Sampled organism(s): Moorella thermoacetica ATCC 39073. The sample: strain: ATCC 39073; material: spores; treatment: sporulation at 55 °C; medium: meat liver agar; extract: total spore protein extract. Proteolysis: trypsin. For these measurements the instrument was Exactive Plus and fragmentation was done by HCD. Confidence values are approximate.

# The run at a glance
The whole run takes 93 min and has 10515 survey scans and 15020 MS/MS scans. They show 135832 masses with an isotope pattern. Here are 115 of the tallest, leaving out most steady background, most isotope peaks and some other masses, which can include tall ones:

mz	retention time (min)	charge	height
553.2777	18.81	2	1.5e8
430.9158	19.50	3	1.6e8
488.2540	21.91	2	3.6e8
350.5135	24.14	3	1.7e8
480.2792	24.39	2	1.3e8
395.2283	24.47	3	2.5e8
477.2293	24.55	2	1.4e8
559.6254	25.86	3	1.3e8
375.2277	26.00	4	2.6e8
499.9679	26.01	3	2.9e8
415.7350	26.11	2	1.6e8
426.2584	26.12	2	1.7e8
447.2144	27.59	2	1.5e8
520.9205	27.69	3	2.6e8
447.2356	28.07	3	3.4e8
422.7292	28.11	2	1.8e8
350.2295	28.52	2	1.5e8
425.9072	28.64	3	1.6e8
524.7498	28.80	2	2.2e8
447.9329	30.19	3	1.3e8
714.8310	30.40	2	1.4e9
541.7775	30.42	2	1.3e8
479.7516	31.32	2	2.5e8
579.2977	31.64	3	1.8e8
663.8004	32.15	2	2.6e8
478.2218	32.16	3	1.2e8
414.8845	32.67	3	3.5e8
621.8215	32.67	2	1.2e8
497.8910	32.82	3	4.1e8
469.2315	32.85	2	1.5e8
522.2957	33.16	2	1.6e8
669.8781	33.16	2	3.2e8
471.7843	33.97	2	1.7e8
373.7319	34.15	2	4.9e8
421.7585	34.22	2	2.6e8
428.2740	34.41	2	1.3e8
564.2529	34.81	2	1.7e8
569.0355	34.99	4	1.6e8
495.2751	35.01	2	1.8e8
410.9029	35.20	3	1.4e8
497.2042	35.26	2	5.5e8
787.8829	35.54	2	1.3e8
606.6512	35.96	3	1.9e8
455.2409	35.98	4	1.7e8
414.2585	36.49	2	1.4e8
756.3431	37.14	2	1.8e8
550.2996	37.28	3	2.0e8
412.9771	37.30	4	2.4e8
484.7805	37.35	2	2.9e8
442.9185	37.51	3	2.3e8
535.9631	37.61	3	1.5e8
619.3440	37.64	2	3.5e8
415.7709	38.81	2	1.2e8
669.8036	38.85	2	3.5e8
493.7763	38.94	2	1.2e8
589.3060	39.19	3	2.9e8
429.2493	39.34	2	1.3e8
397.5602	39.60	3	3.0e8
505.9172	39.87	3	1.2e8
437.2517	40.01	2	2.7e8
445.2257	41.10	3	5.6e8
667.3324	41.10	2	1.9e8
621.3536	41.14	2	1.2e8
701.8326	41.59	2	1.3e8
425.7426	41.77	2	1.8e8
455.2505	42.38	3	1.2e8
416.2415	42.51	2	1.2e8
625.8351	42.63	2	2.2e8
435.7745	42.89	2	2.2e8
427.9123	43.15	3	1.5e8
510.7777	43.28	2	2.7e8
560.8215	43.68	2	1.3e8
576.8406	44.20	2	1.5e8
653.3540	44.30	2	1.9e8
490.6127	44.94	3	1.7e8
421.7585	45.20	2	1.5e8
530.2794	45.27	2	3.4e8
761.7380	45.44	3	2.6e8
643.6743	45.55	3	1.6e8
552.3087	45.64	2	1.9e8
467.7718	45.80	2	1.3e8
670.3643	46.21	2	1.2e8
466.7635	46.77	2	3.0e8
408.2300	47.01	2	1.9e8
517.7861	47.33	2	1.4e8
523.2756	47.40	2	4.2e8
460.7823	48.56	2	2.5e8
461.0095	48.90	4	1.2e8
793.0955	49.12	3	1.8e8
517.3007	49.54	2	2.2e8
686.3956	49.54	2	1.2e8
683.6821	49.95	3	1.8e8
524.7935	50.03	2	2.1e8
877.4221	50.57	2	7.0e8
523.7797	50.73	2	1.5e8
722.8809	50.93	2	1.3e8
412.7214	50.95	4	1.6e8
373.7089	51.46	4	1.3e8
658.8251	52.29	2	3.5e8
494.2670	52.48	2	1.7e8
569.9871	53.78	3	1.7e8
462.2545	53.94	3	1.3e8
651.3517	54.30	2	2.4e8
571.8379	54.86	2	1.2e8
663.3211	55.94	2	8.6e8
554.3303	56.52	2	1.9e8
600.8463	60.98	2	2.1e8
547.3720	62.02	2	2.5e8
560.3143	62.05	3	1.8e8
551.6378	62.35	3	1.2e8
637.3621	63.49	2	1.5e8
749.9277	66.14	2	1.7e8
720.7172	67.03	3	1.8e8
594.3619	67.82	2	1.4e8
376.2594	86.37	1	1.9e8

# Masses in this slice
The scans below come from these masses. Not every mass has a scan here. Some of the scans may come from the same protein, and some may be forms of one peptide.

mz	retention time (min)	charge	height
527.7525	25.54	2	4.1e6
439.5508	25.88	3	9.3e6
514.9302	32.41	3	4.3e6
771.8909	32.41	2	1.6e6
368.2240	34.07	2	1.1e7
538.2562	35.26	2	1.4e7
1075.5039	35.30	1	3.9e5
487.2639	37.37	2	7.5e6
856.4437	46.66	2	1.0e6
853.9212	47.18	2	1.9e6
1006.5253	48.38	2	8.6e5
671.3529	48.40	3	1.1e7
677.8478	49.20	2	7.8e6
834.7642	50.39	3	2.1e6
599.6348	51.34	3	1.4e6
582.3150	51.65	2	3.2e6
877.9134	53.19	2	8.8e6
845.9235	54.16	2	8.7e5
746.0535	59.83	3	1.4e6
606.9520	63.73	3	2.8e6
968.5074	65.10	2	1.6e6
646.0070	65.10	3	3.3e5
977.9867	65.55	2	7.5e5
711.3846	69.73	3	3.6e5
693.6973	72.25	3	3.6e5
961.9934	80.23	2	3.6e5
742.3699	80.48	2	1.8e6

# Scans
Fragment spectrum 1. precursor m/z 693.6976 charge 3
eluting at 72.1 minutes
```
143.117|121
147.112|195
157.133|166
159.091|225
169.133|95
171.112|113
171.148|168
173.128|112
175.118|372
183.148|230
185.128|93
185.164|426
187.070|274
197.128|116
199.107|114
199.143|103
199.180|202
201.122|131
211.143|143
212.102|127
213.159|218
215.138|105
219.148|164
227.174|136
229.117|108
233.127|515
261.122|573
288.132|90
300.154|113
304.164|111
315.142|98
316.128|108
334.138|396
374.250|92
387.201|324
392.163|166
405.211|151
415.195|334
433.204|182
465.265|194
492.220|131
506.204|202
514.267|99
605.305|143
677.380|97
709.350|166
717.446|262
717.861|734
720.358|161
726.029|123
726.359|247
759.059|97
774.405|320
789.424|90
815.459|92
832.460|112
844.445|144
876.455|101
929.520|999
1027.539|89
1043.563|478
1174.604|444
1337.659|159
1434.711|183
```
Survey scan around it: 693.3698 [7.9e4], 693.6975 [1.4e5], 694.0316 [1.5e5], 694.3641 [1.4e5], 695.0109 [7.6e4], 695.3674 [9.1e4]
Candidate peptides:
* EGFVVLPYMNPDLMVAKR [near certain]
Source protein: Thiazole synthase (thiG, Q2RHX4)
Interpreted peaks: 929.520 -> y(8), 717.861 -> y(12)++, 261.122 -> internal PY, 233.127 -> internal PY-CO, 1043.563 -> y(9), 1174.604 -> y(10), 185.164 -> internal VL-CO, 334.138 -> b(3), 175.118 -> y(1), 415.195 -> b(4)-H2O, 774.405 -> y(13)++, 187.070 -> b(2), 717.446 -> y(6), 183.148 -> internal LP-CO, 213.159 -> internal VL, 506.204 -> internal PYMN, 465.265 -> y(8)++, 1434.711 -> y(12), 433.204 -> b(4), 171.148 -> internal VV-CO, 709.350 -> y(12)-NH3++, 392.163 -> internal PYM, 1337.659 -> y(11), 405.211 -> a(4), 211.143 -> internal LP, 201.122 -> internal DL-CO, 212.102 -> internal NP, 143.117 -> internal VA-CO, 171.112 -> internal VA, 832.460 -> y(7), 304.164 -> internal GFV, 229.117 -> internal DL, 316.128 -> b(3)-H2O, 199.143 -> internal VV, 514.267 -> b(5)-H2O, 374.250 -> y(3)

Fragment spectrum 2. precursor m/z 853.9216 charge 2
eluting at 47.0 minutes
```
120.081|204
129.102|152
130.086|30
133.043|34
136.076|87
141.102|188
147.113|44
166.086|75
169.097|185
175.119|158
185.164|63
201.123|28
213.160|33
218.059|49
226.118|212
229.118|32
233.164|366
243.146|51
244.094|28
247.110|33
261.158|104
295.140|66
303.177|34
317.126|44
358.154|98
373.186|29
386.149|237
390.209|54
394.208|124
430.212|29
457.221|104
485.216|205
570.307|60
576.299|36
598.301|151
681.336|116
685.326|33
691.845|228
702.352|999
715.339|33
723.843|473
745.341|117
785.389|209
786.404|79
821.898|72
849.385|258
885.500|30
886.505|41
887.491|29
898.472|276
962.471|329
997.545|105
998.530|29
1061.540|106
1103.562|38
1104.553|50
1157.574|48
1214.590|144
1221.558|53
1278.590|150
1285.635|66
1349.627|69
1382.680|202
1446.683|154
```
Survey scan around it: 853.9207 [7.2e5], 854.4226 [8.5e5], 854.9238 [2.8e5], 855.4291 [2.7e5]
Candidate peptides:
* FIPAGC[+57.0215]VLM[+15.9949]PNTSGAR [near certain]
Source protein: Thiazole synthase (thiG, Q2RHX4)
Interpreted peaks: 702.352 -> y(7), 723.843 -> y(14)++, 233.164 -> a(2), 962.471 -> y(9), 898.472 -> y(9)-CH4SO, 849.385 -> y(8), 386.149 -> internal PAGC[+57.0215], 691.845 -> y(14)-CH4SO++, 226.118 -> internal PAG, 785.389 -> y(8)-CH4SO, 485.216 -> internal PAGC[+57.0215]V, 120.081 -> immonium F, 1382.680 -> y(14)-CH4SO, 141.102 -> internal PA-CO, 169.097 -> internal PA, 175.119 -> y(1), 1446.683 -> y(14), 598.301 -> internal PAGC[+57.0215]VL, 1278.590 -> y(12), 1214.590 -> y(12)-CH4SO, 1061.540 -> y(10), 997.545 -> y(10)-CH4SO, 261.158 -> b(2), 1349.627 -> y(13), 1285.635 -> y(13)-CH4SO, 185.164 -> internal VL-CO, 390.209 -> y(4), 1221.558 -> y(11), 243.146 -> b(2)-H2O, 218.059 -> internal GC[+57.0215], 1157.574 -> y(11)-CH4SO, 317.126 -> internal GC[+57.0215]V, 303.177 -> y(3), 133.043 -> immonium C(cam), 213.160 -> internal VL, 685.326 -> y(7)-NH3, 373.186 -> y(4)-NH3, 430.212 -> internal GC[+57.0215]VL

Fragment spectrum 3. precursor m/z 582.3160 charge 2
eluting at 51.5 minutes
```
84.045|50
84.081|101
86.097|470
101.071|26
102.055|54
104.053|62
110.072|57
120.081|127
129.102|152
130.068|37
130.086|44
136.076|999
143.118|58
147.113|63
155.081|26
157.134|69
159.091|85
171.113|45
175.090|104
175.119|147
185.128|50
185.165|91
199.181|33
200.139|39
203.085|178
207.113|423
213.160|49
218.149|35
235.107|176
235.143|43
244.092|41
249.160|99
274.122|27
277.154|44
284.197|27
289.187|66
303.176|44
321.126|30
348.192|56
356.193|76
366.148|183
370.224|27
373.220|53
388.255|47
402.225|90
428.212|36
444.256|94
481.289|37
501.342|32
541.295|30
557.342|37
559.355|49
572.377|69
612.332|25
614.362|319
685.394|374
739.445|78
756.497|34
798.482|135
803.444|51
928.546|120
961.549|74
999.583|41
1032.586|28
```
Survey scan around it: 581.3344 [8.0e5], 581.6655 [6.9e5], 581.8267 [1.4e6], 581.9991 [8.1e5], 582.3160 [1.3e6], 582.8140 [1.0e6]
Candidate peptides:
* MAYLAGLAPTR [near certain]
Source protein: Thiazole synthase (thiG, Q2RHX4)
Interpreted peaks: 136.076 -> immonium Y, 86.097 -> immonium L/I, 207.113 -> internal AY-CO, 685.394 -> y(7), 614.362 -> y(6), 366.148 -> b(3), 203.085 -> b(2), 235.107 -> internal AY, 175.119 -> y(1), 798.482 -> y(8), 175.090 -> a(2), 249.160 -> internal YL-CO, 444.256 -> y(4), 356.193 -> y(3)-NH3, 961.549 -> y(9), 157.134 -> internal LA-CO, 104.053 -> immonium M, 143.118 -> internal GL-CO, 348.192 -> internal AYL, 373.220 -> y(3), 185.128 -> internal LA, 171.113 -> internal GL, 277.154 -> internal YL, 557.342 -> y(5), 1032.586 -> y(10)

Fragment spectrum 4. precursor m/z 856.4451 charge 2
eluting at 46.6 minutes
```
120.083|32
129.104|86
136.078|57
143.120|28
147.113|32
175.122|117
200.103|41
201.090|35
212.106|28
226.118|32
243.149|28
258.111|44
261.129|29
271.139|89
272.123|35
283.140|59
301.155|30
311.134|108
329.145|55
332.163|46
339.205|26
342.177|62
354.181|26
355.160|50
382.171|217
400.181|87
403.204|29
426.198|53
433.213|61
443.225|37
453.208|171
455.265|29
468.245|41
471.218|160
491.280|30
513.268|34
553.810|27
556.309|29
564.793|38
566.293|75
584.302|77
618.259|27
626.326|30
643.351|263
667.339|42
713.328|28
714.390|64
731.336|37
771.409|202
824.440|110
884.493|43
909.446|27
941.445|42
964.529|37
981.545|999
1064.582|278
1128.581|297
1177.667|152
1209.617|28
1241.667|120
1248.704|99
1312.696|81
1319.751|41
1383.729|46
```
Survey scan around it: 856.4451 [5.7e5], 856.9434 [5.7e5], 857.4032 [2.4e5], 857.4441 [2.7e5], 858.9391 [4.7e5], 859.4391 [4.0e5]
Candidate peptides:
* EAGAAAIM[+15.9949]PLGAPIGSNR [near certain]
Source protein: Thiazole synthase (thiG, Q2RHX4)
Interpreted peaks: 981.545 -> y(10), 1128.581 -> y(11), 1064.582 -> y(11)-CH4SO, 643.351 -> y(6), 382.171 -> b(5)-H2O, 771.409 -> y(8), 453.208 -> b(6)-H2O, 471.218 -> b(6), 1177.667 -> y(12)-CH4SO, 1241.667 -> y(12), 175.122 -> y(1), 824.440 -> precursor-CH4SO++, 311.134 -> b(4)-H2O, 1248.704 -> y(13)-CH4SO, 271.139 -> internal AGAA, 400.181 -> b(5), 1312.696 -> y(13), 584.302 -> b(7), 566.293 -> b(7)-H2O, 714.390 -> y(7), 433.213 -> y(4), 329.145 -> b(4), 1383.729 -> y(14), 332.163 -> internal AIM[+15.9949], 258.111 -> b(3), 884.493 -> y(9), 667.339 -> b(8)-CH4SO, 200.103 -> internal AGA, 564.793 -> y(11)++, 964.529 -> y(10)-NH3, 443.225 -> a(6), 731.336 -> b(8), 201.090 -> b(2), 226.118 -> internal GAP, 626.326 -> y(6)-NH3, 491.280 -> y(10)++, 556.309 -> a(7), 713.328 -> b(8)-H2O

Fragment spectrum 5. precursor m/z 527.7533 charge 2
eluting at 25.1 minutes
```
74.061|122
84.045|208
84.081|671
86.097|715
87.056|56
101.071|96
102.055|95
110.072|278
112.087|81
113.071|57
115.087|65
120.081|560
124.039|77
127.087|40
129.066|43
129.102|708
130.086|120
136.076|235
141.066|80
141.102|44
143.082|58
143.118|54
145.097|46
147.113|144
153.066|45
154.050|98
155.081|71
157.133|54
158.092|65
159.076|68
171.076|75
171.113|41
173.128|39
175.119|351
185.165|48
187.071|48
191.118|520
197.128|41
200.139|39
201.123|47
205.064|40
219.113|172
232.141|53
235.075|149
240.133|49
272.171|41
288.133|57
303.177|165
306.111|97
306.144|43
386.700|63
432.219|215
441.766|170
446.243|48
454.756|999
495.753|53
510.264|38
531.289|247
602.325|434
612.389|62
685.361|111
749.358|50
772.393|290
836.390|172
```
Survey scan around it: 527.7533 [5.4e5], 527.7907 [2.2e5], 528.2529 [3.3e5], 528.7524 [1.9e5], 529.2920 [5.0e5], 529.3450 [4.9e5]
Candidate peptides:
* AFSM[+15.9949]AVEAGR [near certain]
Source protein: Thiazole synthase (thiG, Q2RHX4)
Interpreted peaks: 120.081 -> immonium F, 191.118 -> a(2), 602.325 -> y(6), 175.119 -> y(1), 772.393 -> y(8)-CH4SO, 531.289 -> y(5), 432.219 -> y(4), 84.045 -> immonium E-H2O, 836.390 -> y(8), 219.113 -> b(2), 303.177 -> y(3), 685.361 -> y(7)-CH4SO, 306.111 -> internal SM[+15.9949]A, 102.055 -> immonium E, 112.087 -> immonium R-NH3, 158.092 -> y(1)-NH3, 288.133 -> b(3)-H2O, 495.753 -> precursor-CH4SO++, 232.141 -> y(2), 749.358 -> y(7), 306.144 -> b(3)

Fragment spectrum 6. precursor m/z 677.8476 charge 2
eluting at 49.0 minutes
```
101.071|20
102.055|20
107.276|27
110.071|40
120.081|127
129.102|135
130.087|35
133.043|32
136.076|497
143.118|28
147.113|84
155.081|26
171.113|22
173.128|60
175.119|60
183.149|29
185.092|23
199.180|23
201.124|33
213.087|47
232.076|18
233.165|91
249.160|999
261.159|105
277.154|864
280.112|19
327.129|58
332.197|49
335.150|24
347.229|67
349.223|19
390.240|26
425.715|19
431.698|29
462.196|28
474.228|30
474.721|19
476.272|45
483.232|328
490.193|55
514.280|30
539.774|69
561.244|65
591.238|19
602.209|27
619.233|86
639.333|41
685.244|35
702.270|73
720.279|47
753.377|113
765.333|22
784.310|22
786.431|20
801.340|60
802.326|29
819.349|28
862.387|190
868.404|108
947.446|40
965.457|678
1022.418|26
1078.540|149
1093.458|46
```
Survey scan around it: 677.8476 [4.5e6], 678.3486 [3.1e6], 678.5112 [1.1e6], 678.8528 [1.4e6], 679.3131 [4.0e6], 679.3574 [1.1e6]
Candidate peptides:
* YLLPDNYETVK [near certain]
Source protein: Thiazole synthase (thiG, Q2RHX4)
Interpreted peaks: 249.160 -> a(2), 277.154 -> b(2), 965.457 -> y(8), 136.076 -> immonium Y, 483.232 -> y(8)++, 1078.540 -> y(9), 129.102 -> y(1)-H2O, 753.377 -> y(6), 868.404 -> y(7), 619.233 -> internal PDNYE, 147.113 -> y(1), 539.774 -> y(9)++, 347.229 -> y(3), 173.128 -> internal TV-CO, 327.129 -> internal PDN, 490.193 -> internal PDNY, 213.087 -> internal PD, 720.279 -> internal PDNYET, 476.272 -> y(4), 639.333 -> y(5), 947.446 -> y(8)-H2O, 130.087 -> y(1)-NH3, 201.124 -> internal TV, 474.228 -> y(8)-H2O++, 390.240 -> b(3), 185.092 -> internal PD-CO, 102.055 -> immonium E, 474.721 -> y(8)-NH3++

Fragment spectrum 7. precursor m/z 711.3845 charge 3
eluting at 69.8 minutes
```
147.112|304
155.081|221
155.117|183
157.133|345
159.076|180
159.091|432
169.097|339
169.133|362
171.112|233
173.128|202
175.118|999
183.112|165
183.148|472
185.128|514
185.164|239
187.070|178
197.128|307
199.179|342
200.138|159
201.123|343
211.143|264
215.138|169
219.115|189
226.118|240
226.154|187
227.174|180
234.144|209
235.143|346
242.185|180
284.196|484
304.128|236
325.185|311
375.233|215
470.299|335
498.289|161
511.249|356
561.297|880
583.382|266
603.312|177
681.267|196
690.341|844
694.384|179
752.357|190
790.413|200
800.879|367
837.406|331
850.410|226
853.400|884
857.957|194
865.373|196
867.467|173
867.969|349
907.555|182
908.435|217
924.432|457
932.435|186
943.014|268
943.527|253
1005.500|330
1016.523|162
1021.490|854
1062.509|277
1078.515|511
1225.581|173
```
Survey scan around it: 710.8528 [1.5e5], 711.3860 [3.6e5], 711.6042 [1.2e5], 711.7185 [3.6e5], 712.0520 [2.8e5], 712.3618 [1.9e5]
Candidate peptides: not identified

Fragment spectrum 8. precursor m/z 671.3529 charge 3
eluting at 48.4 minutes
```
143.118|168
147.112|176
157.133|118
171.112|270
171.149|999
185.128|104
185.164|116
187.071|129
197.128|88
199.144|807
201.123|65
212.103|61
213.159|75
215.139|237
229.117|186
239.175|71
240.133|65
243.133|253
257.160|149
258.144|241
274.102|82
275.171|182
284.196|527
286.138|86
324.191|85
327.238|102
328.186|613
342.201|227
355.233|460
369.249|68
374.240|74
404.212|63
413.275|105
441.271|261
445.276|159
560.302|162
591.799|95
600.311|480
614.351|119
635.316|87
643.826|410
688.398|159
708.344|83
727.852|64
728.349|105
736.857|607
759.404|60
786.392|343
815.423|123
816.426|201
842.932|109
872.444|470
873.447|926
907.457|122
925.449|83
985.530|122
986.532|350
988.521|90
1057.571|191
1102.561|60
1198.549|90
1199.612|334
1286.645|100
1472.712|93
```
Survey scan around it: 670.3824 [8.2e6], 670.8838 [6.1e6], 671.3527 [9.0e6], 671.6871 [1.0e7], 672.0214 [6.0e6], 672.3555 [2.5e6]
Candidate peptides:
* VVELVGESPNNWKDAVQK [near certain]
Source protein: Dodecin (Moth_1493, Q2RID7)
Interpreted peaks: 171.149 -> a(2), 199.144 -> b(2), 328.186 -> b(3), 736.857 -> y(13)++, 600.311 -> y(10)++, 643.826 -> y(11)++, 786.392 -> y(14)++, 1199.612 -> y(10), 441.271 -> b(4), 243.133 -> internal EL, 258.144 -> y(2)-NH3, 215.139 -> internal EL-CO, 342.201 -> internal VEL, 229.117 -> internal VE, 275.171 -> y(2), 147.112 -> y(1), 560.302 -> y(5), 445.276 -> y(4), 688.398 -> y(6), 257.160 -> y(2)-H2O, 187.071 -> internal GE, 907.457 -> y(16)++, 185.164 -> internal LV-CO, 842.932 -> y(15)++, 728.349 -> y(13)-NH3++, 413.275 -> a(4), 1286.645 -> y(11), 591.799 -> y(10)-NH3++, 1472.712 -> y(13), 988.521 -> y(8), 635.316 -> y(11)-NH3++, 286.138 -> internal VGE, 324.191 -> internal VEL-H2O, 708.344 -> y(12)++, 274.102 -> internal GES, 213.159 -> internal LV, 374.240 -> y(3), 201.123 -> internal VE-CO, 727.852 -> y(13)-H2O++, 212.103 -> internal PN, 1102.561 -> y(9)
Probably mixed in: AVLAIGGGSPIDAAK, charge 2, m/z 670.38; its peaks: 171.112 -> b(2), 284.196 -> b(3), 355.233 -> b(4), 404.212 -> y(4), 614.351 -> y(6), 815.423 -> y(9), 872.444 -> y(10), 985.530 -> y(11)

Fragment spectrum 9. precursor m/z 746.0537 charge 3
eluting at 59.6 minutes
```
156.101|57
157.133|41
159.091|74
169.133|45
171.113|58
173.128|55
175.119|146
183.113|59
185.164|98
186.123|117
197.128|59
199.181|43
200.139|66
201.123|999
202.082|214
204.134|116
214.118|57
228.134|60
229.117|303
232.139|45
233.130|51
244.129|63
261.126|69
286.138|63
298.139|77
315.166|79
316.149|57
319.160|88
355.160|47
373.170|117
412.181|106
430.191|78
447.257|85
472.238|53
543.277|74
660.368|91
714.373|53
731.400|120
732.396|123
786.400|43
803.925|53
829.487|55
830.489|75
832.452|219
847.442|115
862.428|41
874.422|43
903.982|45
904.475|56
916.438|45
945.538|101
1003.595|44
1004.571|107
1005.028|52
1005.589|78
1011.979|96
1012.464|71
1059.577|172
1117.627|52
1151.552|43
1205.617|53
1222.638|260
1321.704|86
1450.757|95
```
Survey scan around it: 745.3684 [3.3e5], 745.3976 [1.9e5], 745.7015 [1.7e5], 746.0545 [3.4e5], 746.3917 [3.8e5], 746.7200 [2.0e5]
Candidate peptides:
* DISNISGVEVYNLTANVKDGK [near certain]
Source protein: Dodecin (Moth_1493, Q2RID7)
Interpreted peaks: 201.123 -> a(2), 229.117 -> b(2), 1222.638 -> y(11), 832.452 -> y(8), 202.082 -> internal SN, 1059.577 -> y(10), 731.400 -> y(7), 373.170 -> internal SGVE, 186.123 -> y(2)-H2O, 204.134 -> y(2), 847.442 -> y(16)++, 412.181 -> b(4)-H2O, 945.538 -> y(9), 1450.757 -> y(13), 660.368 -> y(6), 319.160 -> y(3), 1321.704 -> y(12), 447.257 -> y(4), 315.166 -> internal ISN, 430.191 -> b(4), 298.139 -> b(3)-H2O, 543.277 -> b(5), 200.139 -> internal NI-CO, 244.129 -> internal KD, 286.138 -> internal GVE, 228.134 -> internal NI, 214.118 -> internal NV, 316.149 -> b(3), 803.925 -> y(15)++, 1205.617 -> y(11)-NH3, 714.373 -> y(7)-NH3, 903.982 -> y(17)++, 786.400 -> b(8)

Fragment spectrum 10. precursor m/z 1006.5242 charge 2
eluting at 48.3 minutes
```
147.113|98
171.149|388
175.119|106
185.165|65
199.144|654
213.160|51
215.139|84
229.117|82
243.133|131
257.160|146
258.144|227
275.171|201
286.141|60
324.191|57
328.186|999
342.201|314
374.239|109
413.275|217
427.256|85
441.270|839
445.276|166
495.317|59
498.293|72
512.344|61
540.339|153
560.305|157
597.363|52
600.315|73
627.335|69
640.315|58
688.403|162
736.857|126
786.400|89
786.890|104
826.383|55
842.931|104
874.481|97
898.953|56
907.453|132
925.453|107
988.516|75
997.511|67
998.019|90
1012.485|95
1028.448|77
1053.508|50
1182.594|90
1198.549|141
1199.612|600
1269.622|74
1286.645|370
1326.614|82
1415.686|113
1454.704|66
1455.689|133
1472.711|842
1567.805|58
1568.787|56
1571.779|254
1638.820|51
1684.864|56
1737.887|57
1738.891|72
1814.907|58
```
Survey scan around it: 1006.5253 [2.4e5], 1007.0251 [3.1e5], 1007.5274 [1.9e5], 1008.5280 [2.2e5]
Same neutral mass as scan 8, at another charge and at about the same time. Shared peaks include that scan's y(10), y(10)++, y(11), y(13), y(13)++, y(14)++, y(15)++ and y(16)++.
Candidate peptides:
* VVELVGESPNNWKDAVQK [near certain]
Source protein: Dodecin (Moth_1493, Q2RID7)
Interpreted peaks: 328.186 -> b(3), 1472.711 -> y(13), 441.270 -> b(4), 199.144 -> b(2), 1199.612 -> y(10), 171.149 -> a(2), 1286.645 -> y(11), 342.201 -> internal VEL, 1571.779 -> y(14), 258.144 -> y(2)-NH3, 413.275 -> a(4), 275.171 -> y(2), 445.276 -> y(4), 688.403 -> y(6), 560.305 -> y(5), 540.339 -> b(5), 257.160 -> y(2)-H2O, 1455.689 -> y(13)-NH3, 907.453 -> y(16)++, 243.133 -> internal EL, 736.857 -> y(13)++, 1415.686 -> y(12), 374.239 -> y(3), 842.931 -> y(15)++, 147.113 -> y(1), 874.481 -> y(7), 998.019 -> precursor-NH3++, 1182.594 -> y(10)-NH3, 786.400 -> y(14)++, 215.139 -> internal EL-CO, 229.117 -> internal VE, 988.516 -> y(8), 1269.622 -> y(11)-NH3, 600.315 -> y(10)++, 1738.891 -> b(16) M+1, 997.511 -> precursor-H2O++, 1454.704 -> y(13)-H2O, 185.165 -> internal LV-CO, 512.344 -> a(5), 286.141 -> internal VGE, 640.315 -> internal PNNWK, 324.191 -> internal VEL-H2O, 1737.887 -> b(16), 1684.864 -> y(15), 898.953 -> y(16)-NH3++, 597.363 -> b(6), 213.160 -> internal LV, 1638.820 -> b(15)

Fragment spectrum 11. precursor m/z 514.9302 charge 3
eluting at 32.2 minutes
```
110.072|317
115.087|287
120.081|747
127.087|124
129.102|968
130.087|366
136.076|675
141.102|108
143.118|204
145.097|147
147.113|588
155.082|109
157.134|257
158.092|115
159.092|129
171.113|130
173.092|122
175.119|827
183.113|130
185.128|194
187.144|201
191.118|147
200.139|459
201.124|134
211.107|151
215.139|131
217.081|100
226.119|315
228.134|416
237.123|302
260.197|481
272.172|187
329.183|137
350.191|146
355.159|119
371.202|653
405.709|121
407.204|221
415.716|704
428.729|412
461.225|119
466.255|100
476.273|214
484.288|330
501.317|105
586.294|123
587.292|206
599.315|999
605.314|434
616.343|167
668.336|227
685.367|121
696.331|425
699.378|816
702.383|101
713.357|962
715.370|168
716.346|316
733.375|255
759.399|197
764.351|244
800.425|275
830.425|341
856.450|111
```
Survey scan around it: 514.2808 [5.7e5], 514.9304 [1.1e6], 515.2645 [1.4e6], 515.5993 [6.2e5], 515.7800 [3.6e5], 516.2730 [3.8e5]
Candidate peptides:
* RVDLDNPQESELK [near certain]
Source protein: Thiazole synthase (thiG, Q2RHX4)
Interpreted peaks: 599.315 -> b(5), 129.102 -> y(1)-H2O, 713.357 -> b(6), 120.081 -> b(2)-NH3++, 415.716 -> y(7)++, 371.202 -> b(3), 147.113 -> y(1), 260.197 -> y(2), 605.314 -> y(5), 696.331 -> b(6)-NH3, 130.087 -> y(1)-NH3, 830.425 -> y(7), 484.288 -> b(4), 716.346 -> y(6)-NH3, 226.119 -> internal PQ, 733.375 -> y(6), 407.204 -> y(7)-NH3++, 476.273 -> y(4), 405.709 -> b(7)++, 685.367 -> a(6), 355.159 -> internal PQE, 461.225 -> b(8)-NH3++, 217.081 -> internal ES

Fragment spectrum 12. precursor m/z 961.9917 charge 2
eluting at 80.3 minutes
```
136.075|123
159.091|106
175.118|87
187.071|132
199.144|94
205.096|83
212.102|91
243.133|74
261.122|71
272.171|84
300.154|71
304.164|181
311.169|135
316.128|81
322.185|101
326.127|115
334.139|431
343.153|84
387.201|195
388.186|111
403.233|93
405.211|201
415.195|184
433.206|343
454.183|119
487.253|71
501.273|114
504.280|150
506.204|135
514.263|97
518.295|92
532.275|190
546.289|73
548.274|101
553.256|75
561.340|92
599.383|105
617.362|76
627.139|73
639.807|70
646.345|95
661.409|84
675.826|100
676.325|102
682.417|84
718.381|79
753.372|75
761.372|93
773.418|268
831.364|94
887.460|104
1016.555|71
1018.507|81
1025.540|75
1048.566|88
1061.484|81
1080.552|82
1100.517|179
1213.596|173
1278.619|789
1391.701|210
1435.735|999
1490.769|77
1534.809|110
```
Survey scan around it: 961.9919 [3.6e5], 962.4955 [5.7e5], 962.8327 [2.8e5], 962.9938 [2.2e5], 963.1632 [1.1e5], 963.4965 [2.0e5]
Relative to scan 1, this peptide measures about 156.10 Da lighter. Recurring here: scan 1's b(2), b(3) and b(4). Moved by the same mass: scan 1's y(6) to 561.340 (y(5) here), y(8) to 773.418 (y(7) here), y(9) to 887.460 (y(8) here), y(10) to 1018.507 (y(9) here), y(12) to 1278.619 (y(11) here).
Candidate peptides:
* EGFVVLPYMNPDLMVAK [near certain]
Source protein: Thiazole synthase (thiG, Q2RHX4)
Interpreted peaks: 1278.619 -> y(11), 334.139 -> b(3), 433.206 -> b(4), 773.418 -> y(7), 1391.701 -> y(12), 405.211 -> a(4), 532.275 -> b(5), 415.195 -> b(4)-H2O, 304.164 -> internal GFV, 504.280 -> a(5), 506.204 -> internal PYMN, 187.071 -> b(2), 136.075 -> immonium Y, 887.460 -> y(8), 514.263 -> b(5)-H2O, 403.233 -> internal GFVV, 561.340 -> y(5), 1018.507 -> y(9), 316.128 -> b(3)-H2O, 1490.769 -> y(13), 639.807 -> y(11)++

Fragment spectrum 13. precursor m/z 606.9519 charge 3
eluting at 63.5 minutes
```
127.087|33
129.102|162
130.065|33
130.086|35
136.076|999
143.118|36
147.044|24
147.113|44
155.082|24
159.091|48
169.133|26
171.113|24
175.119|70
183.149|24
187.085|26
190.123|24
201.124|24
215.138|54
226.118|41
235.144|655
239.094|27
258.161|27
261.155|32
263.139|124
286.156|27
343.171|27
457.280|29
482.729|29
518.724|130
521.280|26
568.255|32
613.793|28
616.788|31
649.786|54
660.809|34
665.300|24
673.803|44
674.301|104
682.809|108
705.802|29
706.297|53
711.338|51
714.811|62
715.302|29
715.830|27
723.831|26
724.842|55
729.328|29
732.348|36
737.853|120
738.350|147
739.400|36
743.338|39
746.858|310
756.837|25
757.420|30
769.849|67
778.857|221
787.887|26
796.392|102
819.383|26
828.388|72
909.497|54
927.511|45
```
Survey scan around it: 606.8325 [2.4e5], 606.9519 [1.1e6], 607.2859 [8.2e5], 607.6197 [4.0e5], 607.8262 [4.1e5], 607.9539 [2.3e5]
Candidate peptides: no peptide assigned

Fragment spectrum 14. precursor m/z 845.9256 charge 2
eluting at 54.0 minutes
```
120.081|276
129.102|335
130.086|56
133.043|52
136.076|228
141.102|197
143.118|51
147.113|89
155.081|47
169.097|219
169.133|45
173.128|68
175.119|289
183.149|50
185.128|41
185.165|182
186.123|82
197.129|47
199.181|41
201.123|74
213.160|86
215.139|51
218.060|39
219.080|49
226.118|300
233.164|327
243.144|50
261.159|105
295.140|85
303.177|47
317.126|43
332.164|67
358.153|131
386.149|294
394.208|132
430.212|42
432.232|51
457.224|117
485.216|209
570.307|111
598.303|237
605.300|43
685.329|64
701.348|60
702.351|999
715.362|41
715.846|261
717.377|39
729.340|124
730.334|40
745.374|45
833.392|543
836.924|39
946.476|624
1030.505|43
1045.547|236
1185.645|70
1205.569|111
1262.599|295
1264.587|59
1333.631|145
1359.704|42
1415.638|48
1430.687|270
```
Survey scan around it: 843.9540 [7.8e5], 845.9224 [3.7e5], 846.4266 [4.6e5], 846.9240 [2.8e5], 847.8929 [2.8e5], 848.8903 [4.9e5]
Relative to scan 2, this peptide measures about 15.99 Da lighter. Recurring here: scan 2's b(2), y(1), y(3) and y(7). Shifted by that mass: that scan's y(8) to 833.392, y(9) to 946.476, y(10) to 1045.547, y(11) to 1205.569, y(12) to 1262.599.
Candidate peptides:
* FIPAGC[+57.0215]VLMPNTSGAR [near certain]
Source protein: Thiazole synthase (thiG, Q2RHX4)
Interpreted peaks: 702.351 -> y(7), 946.476 -> y(9), 833.392 -> y(8), 233.164 -> a(2), 226.118 -> internal PAG, 1262.599 -> y(12), 386.149 -> internal PAGC[+57.0215], 175.119 -> y(1), 120.081 -> immonium F, 1430.687 -> y(14), 715.846 -> y(14)++, 598.303 -> internal PAGC[+57.0215]VL, 1045.547 -> y(10), 169.097 -> internal PA, 485.216 -> internal PAGC[+57.0215]V, 141.102 -> internal PA-CO, 185.165 -> internal VL-CO, 1333.631 -> y(13), 1205.569 -> y(11), 261.159 -> b(2), 213.160 -> internal VL, 685.329 -> y(7)-NH3, 133.043 -> immonium C(cam), 303.177 -> y(3), 745.374 -> b(7), 317.126 -> internal GC[+57.0215]V, 605.300 -> y(6), 430.212 -> internal GC[+57.0215]VL, 836.924 -> precursor-H2O++, 218.060 -> internal GC[+57.0215], 717.377 -> a(7)

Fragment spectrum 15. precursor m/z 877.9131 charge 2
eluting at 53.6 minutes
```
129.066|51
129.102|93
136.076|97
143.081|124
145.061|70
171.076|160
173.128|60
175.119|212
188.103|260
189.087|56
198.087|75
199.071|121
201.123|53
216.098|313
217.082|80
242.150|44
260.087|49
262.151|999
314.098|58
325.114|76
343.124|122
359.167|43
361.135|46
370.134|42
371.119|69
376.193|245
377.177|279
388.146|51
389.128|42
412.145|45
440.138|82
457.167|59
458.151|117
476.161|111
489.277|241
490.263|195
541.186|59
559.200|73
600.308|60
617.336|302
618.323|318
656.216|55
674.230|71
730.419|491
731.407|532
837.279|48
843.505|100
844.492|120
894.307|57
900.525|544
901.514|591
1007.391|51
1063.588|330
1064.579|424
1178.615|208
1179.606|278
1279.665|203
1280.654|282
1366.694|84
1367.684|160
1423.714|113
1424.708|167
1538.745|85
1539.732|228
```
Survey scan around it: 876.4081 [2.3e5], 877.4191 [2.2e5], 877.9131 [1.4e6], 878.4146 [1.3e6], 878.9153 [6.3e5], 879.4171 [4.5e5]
Candidate peptides: unidentified

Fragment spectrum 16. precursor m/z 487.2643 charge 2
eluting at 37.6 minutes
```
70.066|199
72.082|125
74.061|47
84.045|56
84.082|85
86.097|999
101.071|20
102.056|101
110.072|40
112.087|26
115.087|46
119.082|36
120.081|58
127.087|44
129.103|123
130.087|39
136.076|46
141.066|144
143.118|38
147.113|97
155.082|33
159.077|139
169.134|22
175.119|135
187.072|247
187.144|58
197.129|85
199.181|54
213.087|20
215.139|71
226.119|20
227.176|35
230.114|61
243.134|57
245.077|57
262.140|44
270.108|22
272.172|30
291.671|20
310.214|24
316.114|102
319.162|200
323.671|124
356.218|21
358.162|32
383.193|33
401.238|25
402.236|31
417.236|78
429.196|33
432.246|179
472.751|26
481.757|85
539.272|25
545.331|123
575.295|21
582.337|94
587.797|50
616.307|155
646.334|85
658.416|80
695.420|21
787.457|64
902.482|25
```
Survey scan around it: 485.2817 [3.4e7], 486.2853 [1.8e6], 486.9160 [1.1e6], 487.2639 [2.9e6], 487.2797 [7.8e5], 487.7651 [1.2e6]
Candidate peptides:
* ADELIIGDK [near certain]
Source protein: Thiazole synthase (thiG, Q2RHX4)
Interpreted peaks: 86.097 -> immonium L/I, 187.072 -> b(2), 319.162 -> y(3), 432.246 -> y(4), 159.077 -> a(2), 129.103 -> y(1)-H2O, 545.331 -> y(5), 316.114 -> b(3), 102.056 -> immonium E, 147.113 -> y(1), 84.082 -> immonium K-NH3, 658.416 -> y(6), 215.139 -> internal EL-CO, 787.457 -> y(7), 245.077 -> internal DE, 243.134 -> internal EL, 84.045 -> immonium E-H2O, 199.181 -> internal LI-CO, 262.140 -> y(2), 130.087 -> y(1)-NH3, 227.176 -> internal LI, 429.196 -> b(4), 358.162 -> internal DEL, 902.482 -> y(8), 356.218 -> internal ELI

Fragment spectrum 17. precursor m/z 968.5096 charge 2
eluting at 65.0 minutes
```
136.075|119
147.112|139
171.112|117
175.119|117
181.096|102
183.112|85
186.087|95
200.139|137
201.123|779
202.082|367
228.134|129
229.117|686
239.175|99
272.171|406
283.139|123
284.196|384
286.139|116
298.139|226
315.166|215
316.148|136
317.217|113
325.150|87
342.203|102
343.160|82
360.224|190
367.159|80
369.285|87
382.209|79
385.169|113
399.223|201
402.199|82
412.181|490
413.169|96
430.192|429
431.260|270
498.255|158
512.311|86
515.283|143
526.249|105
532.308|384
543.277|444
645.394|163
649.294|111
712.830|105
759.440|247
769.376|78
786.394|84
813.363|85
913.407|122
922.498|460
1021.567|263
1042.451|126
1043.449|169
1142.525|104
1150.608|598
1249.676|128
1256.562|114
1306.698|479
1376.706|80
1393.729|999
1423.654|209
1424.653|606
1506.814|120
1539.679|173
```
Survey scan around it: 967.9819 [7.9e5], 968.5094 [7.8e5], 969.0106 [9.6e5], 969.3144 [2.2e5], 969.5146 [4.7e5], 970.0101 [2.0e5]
Against scan 9, this peptide measures about 300.13 Da lighter. The peaks in common include that scan's b(2), b(3), b(4), b(5) and b(8). Moved by the same mass: scan 9's y(6) to 360.224 (y(3) here), y(7) to 431.260 (y(4) here), y(8) to 532.308 (y(5) here), y(9) to 645.394 (y(6) here), y(10) to 759.440 (y(7) here).
Candidate peptides:
* DISNISGVEVYNLTANVK [near certain]
Source protein: Dodecin (Moth_1493, Q2RID7)
Interpreted peaks: 1393.729 -> y(13), 201.123 -> a(2), 229.117 -> b(2), 1150.608 -> y(10), 412.181 -> b(4)-H2O, 1306.698 -> y(12), 922.498 -> y(8), 543.277 -> b(5), 430.192 -> b(4), 532.308 -> y(5), 202.082 -> internal SN, 431.260 -> y(4), 1021.567 -> y(9), 759.440 -> y(7), 298.139 -> b(3)-H2O, 315.166 -> internal ISN, 360.224 -> y(3), 645.394 -> y(6), 515.283 -> y(5)-NH3, 147.112 -> y(1), 200.139 -> internal NI-CO, 316.148 -> b(3), 228.134 -> internal NI, 1249.676 -> y(11), 1506.814 -> y(14), 136.075 -> immonium Y, 286.139 -> internal GVE, 526.249 -> b(5)-NH3, 413.169 -> b(4)-NH3, 186.087 -> internal AN, 786.394 -> b(8), 402.199 -> a(4), 1376.706 -> y(13)-NH3, 769.376 -> b(8)-NH3

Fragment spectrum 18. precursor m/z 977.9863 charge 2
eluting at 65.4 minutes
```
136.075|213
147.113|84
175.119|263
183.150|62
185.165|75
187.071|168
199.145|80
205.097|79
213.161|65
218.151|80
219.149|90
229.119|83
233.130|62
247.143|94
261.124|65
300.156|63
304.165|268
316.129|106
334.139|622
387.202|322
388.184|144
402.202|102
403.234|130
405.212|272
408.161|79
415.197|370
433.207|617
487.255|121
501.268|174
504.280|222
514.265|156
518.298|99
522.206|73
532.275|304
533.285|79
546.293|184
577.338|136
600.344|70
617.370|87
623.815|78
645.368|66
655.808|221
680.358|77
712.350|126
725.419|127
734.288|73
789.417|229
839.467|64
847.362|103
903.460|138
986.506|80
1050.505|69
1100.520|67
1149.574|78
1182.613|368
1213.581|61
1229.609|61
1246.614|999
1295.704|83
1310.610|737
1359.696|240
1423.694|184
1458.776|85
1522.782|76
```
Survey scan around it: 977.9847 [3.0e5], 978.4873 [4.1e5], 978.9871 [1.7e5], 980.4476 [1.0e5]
Compared with scan 12, this peptide measures about 31.99 Da heavier. Recurring here: scan 12's b(2), b(3), b(4) and b(5). Moved by the same mass, divided by the ion's charge: scan 12's y(9) to 1050.505, y(11) to 1310.610, y(11)++ to 655.808, y(12) to 1423.694, y(13) to 1522.782.
Candidate peptides:
* EGFVVLPYM[+15.9949]NPDLM[+15.9949]VAK [near certain]
Source protein: Thiazole synthase (thiG, Q2RHX4)
Interpreted peaks: 1246.614 -> y(11)-CH4SO, 1310.610 -> y(11), 334.139 -> b(3), 433.207 -> b(4), 415.197 -> b(4)-H2O, 532.275 -> b(5), 405.212 -> a(4), 304.165 -> internal GFV, 1359.696 -> y(12)-CH4SO, 789.417 -> y(7), 504.280 -> a(5), 655.808 -> y(11)++, 136.075 -> immonium Y, 1423.694 -> y(12), 187.071 -> b(2), 514.265 -> b(5)-H2O, 903.460 -> y(8), 577.338 -> y(5), 403.234 -> internal GFVV, 725.419 -> y(7)-CH4SO, 712.350 -> y(12)++, 316.129 -> b(3)-H2O, 247.143 -> internal FV, 219.149 -> internal FV-CO, 617.370 -> a(6), 147.113 -> y(1), 229.119 -> internal DL, 199.145 -> internal VV, 218.151 -> y(2), 205.097 -> internal GF, 408.161 -> internal PYM[+15.9949], 1522.782 -> y(13), 185.165 -> internal VL-CO, 1050.505 -> y(9), 645.368 -> b(6), 213.161 -> internal VL, 261.124 -> internal PY, 839.467 -> y(8)-CH4SO, 233.130 -> internal PY-CO

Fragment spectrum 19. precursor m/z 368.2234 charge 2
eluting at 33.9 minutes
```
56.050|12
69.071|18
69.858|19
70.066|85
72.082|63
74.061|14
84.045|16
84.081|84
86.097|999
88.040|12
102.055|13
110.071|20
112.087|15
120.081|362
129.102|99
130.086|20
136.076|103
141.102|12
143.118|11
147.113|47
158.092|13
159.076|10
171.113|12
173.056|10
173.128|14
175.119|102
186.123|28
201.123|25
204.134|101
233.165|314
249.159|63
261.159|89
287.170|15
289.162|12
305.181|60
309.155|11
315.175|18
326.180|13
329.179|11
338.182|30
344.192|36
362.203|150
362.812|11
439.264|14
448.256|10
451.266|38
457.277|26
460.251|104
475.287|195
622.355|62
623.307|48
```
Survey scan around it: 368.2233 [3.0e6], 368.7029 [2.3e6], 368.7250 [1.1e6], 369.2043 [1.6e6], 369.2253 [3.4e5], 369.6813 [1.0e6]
Candidate peptides:
* LFIGTGK [near certain]
Source protein: Thiazole synthase (thiG, Q2RHX4)
Interpreted peaks: 86.097 -> immonium L/I, 120.081 -> immonium F, 233.165 -> a(2), 475.287 -> y(5), 362.203 -> y(4), 204.134 -> y(2), 129.102 -> y(1)-H2O, 261.159 -> b(2), 84.081 -> immonium K-NH3, 622.355 -> y(6), 305.181 -> y(3), 147.113 -> y(1), 344.192 -> y(4)-H2O, 186.123 -> y(2)-H2O, 457.277 -> y(5)-H2O, 130.086 -> y(1)-NH3, 287.170 -> y(3)-H2O, 74.061 -> immonium T, 171.113 -> internal IG, 143.118 -> internal IG-CO, 329.179 -> internal IGTG, 159.076 -> internal GT

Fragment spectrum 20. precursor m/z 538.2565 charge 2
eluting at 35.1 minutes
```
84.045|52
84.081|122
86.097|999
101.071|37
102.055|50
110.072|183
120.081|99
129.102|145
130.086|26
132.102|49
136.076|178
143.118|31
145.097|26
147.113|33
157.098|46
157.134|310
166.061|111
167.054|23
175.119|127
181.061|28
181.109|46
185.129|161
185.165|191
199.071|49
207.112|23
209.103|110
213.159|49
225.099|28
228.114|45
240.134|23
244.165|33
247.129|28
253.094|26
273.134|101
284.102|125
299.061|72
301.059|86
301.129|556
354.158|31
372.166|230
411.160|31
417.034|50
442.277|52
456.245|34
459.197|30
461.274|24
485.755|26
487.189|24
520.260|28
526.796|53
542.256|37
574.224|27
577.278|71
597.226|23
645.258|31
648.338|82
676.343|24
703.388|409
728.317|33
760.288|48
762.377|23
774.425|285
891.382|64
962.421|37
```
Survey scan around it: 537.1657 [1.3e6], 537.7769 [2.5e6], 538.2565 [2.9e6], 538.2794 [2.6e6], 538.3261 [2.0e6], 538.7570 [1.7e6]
Candidate peptides:
* IAYADHSADL [near certain]
Source protein: Dodecin (Moth_1493, Q2RID7)
Interpreted peaks: 86.097 -> immonium L/I, 157.134 -> a(2), 110.072 -> immonium H, 136.076 -> immonium Y, 185.129 -> b(2), 891.382 -> y(8), 132.102 -> y(1), 962.421 -> y(9), 542.256 -> y(5), 728.317 -> y(7), 411.160 -> internal ADHS, 247.129 -> y(2)

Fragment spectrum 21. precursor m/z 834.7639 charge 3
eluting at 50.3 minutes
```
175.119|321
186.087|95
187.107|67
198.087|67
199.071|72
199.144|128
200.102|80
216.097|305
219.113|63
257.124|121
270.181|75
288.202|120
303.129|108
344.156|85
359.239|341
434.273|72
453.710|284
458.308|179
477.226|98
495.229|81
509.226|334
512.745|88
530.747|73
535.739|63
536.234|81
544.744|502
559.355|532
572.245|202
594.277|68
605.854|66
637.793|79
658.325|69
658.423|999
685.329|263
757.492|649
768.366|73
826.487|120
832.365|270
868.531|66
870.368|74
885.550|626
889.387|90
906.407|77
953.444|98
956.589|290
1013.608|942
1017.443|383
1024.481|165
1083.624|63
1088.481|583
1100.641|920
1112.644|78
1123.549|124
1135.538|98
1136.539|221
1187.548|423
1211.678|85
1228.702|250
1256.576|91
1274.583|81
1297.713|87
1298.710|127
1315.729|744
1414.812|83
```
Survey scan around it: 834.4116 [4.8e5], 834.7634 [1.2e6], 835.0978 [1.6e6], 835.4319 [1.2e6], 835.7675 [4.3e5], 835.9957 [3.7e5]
Candidate peptides:
* FASHEIM[+15.9949]GQAVSQSGAQVVTVALR [toss-up]
* FASHELM[+15.9949]GQAVSQSGAQVVTVALR [toss-up]
The I/L forms fit the peaks equally well.
Source protein: Thiazole synthase (thiG, Q2RHX4)
Interpreted peaks under the best match: 658.423 -> y(6), 1013.608 -> y(10), 1100.641 -> y(11), 1315.729 -> y(13), 757.492 -> y(7), 885.550 -> y(8), 1088.481 -> b(10), 559.355 -> y(5), 544.744 -> b(10)++, 1187.548 -> b(11), 1017.443 -> b(9), 359.239 -> y(3), 509.226 -> b(9)++, 175.119 -> y(1), 216.097 -> internal SQ, 956.589 -> y(9), 832.365 -> b(7), 685.329 -> b(6), 1228.702 -> y(12), 572.245 -> b(5), 458.308 -> y(4), 1024.481 -> b(10)-CH4SO, 199.144 -> internal VV, 1298.710 -> y(13)-NH3, 1123.549 -> b(11)-CH4SO, 257.124 -> internal GQA, 288.202 -> y(2), 303.129 -> internal SQS, 953.444 -> b(9)-CH4SO, 186.087 -> internal GQ, 1256.576 -> b(12)-H2O, 889.387 -> b(8), 1297.713 -> y(13)-H2O, 344.156 -> internal QSGA, 1211.678 -> y(12)-NH3, 1274.583 -> b(12), 536.234 -> b(10)-NH3++, 200.102 -> internal QA, 637.793 -> b(12)++, 768.366 -> b(7)-CH4SO, 434.273 -> y(8)-H2O++, 594.277 -> b(11)++, 187.107 -> internal VS, 198.087 -> internal SQ-H2O, 868.531 -> y(8)-NH3, 219.113 -> b(2), 535.739 -> b(10)-H2O++

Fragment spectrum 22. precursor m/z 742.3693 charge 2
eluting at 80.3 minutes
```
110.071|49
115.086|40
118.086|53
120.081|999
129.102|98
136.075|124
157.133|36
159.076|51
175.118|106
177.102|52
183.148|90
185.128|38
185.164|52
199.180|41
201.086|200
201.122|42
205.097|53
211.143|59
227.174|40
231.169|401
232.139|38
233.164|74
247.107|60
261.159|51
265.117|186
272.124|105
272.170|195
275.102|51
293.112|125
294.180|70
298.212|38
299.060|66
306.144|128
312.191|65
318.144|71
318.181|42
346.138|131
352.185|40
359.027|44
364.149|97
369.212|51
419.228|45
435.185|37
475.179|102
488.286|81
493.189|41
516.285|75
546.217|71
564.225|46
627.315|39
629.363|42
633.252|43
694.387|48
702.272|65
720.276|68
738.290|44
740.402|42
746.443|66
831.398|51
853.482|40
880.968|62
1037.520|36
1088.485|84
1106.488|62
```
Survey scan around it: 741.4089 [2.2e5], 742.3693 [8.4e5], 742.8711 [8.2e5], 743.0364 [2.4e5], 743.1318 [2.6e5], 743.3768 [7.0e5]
Candidate peptides:
* EYAEASSPLTGFLV [near certain]
Source protein: Thiazole synthase (thiG, Q2RHX4)
Interpreted peaks: 120.081 -> immonium F, 231.169 -> y(2), 201.086 -> internal AE, 265.117 -> a(2), 346.138 -> b(3)-H2O, 306.144 -> internal TGF, 293.112 -> b(2), 136.075 -> immonium Y, 272.124 -> internal AEA, 475.179 -> b(4)-H2O, 364.149 -> b(3), 183.148 -> internal PL-CO, 1088.485 -> b(11)-H2O, 233.164 -> internal FL-CO, 546.217 -> b(5)-H2O, 294.180 -> internal PLT-H2O, 720.276 -> b(7)-H2O, 746.443 -> y(7), 312.191 -> internal PLT, 1106.488 -> b(11), 211.143 -> internal PL, 118.086 -> y(1), 205.097 -> internal GF, 177.102 -> internal GF-CO, 159.076 -> internal AS, 261.159 -> internal FL, 275.102 -> b(2)-H2O, 369.212 -> internal PLTG, 564.225 -> b(5), 419.228 -> internal LTGF, 738.290 -> b(7), 633.252 -> b(6)-H2O, 629.363 -> internal PLTGFL, 318.181 -> internal GFL, 493.189 -> b(4), 435.185 -> internal YAEA

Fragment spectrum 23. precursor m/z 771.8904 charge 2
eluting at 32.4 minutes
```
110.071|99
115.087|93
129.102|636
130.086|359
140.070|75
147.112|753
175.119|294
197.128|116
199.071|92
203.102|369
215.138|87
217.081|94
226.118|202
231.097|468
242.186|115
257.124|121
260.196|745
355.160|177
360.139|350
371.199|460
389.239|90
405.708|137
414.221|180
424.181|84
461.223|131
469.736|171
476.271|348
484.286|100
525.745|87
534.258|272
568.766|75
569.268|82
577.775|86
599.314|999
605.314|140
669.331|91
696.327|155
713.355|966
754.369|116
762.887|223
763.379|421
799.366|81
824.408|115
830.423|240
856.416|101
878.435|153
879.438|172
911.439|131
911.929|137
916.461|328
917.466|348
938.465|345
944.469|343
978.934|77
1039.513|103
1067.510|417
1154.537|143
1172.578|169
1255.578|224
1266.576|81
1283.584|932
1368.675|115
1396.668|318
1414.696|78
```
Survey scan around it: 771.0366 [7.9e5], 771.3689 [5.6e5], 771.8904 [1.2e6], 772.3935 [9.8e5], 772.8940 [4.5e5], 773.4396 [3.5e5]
The same neutral mass as scan 11, at another charge and at about the same time. Recurring here: that scan's b(5), b(6), b(7)++, y(1), y(2), y(4), y(5) and y(7).
Candidate peptides:
* RVDLDNPQESELK [near certain]
Source protein: Thiazole synthase (thiG, Q2RHX4)
Interpreted peaks: 599.314 -> b(5), 713.355 -> b(6), 1283.584 -> b(11), 147.112 -> y(1), 260.196 -> y(2), 129.102 -> y(1)-H2O, 371.199 -> b(3), 763.379 -> precursor-NH3++, 1067.510 -> b(9), 130.086 -> y(1)-NH3, 476.271 -> y(4), 938.465 -> b(8), 944.469 -> y(8), 1396.668 -> b(12), 534.258 -> b(9)++, 830.423 -> y(7), 762.887 -> precursor-H2O++, 226.118 -> internal PQ, 355.160 -> internal PQE, 469.736 -> b(8)++, 1172.578 -> y(10), 696.327 -> b(6)-NH3, 1154.537 -> b(10), 605.314 -> y(5), 405.708 -> b(7)++, 461.223 -> b(8)-NH3++, 242.186 -> y(2)-H2O, 1368.675 -> a(12), 1039.513 -> a(9), 484.286 -> b(4), 217.081 -> internal ES, 199.071 -> internal ES-H2O, 389.239 -> y(3), 525.745 -> b(9)-NH3++, 577.775 -> b(10)++, 569.268 -> b(10)-H2O++ M+1, 568.766 -> b(10)-H2O++

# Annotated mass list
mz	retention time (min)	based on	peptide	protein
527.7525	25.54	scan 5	AFSM[+15.9949]AVEAGR	thiG
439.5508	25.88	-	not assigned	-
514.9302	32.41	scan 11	RVDLDNPQESELK	thiG
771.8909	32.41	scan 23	RVDLDNPQESELK	thiG
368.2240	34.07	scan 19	LFIGTGK	thiG
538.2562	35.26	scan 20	IAYADHSADL	Dodecin (Q2RID7)
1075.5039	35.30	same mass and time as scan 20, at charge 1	IAYADHSADL	Dodecin (Q2RID7)
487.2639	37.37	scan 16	ADELIIGDK	thiG
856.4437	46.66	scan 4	EAGAAAIM[+15.9949]PLGAPIGSNR	thiG
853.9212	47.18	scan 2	FIPAGC[+57.0215]VLM[+15.9949]PNTSGAR	thiG
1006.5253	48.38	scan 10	VVELVGESPNNWKDAVQK	Dodecin (Q2RID7)
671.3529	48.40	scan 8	VVELVGESPNNWKDAVQK	Dodecin (Q2RID7)
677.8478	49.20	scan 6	YLLPDNYETVK	thiG
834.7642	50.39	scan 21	FASHEIM[+15.9949]GQAVSQSGAQVVTVALR (I or L uncertain)	thiG
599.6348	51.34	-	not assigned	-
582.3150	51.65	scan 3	MAYLAGLAPTR	thiG
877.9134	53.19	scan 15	not assigned	-
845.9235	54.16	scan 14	FIPAGC[+57.0215]VLMPNTSGAR	thiG
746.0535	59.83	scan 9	DISNISGVEVYNLTANVKDGK	Dodecin (Q2RID7)
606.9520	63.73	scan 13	not assigned	-
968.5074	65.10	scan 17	DISNISGVEVYNLTANVK	Dodecin (Q2RID7)
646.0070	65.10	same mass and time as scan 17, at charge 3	DISNISGVEVYNLTANVK	Dodecin (Q2RID7)
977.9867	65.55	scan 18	EGFVVLPYM[+15.9949]NPDLM[+15.9949]VAK	thiG
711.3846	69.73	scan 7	not assigned	-
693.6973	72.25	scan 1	EGFVVLPYMNPDLMVAKR	thiG
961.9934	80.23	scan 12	EGFVVLPYMNPDLMVAK	thiG
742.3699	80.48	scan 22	EYAEASSPLTGFLV	thiG

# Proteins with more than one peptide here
- Scans 1, 2, 3, 4, 5, 6, 11, 12, 14, 16, 18, 19, 21, 22 and 23: 12 peptides of Thiazole synthase (thiG, Q2RHX4). These scans cover residues 2-10, 16-75, 106-116, 124-141, 144-161 and 221-255 of its 255 residues.
- Scans 8, 9, 10, 17 and 20: 4 peptides of Dodecin (Moth_1493, Q2RID7). These scans cover residues 5-22, 30-50 and 60-69 of its 69 residues.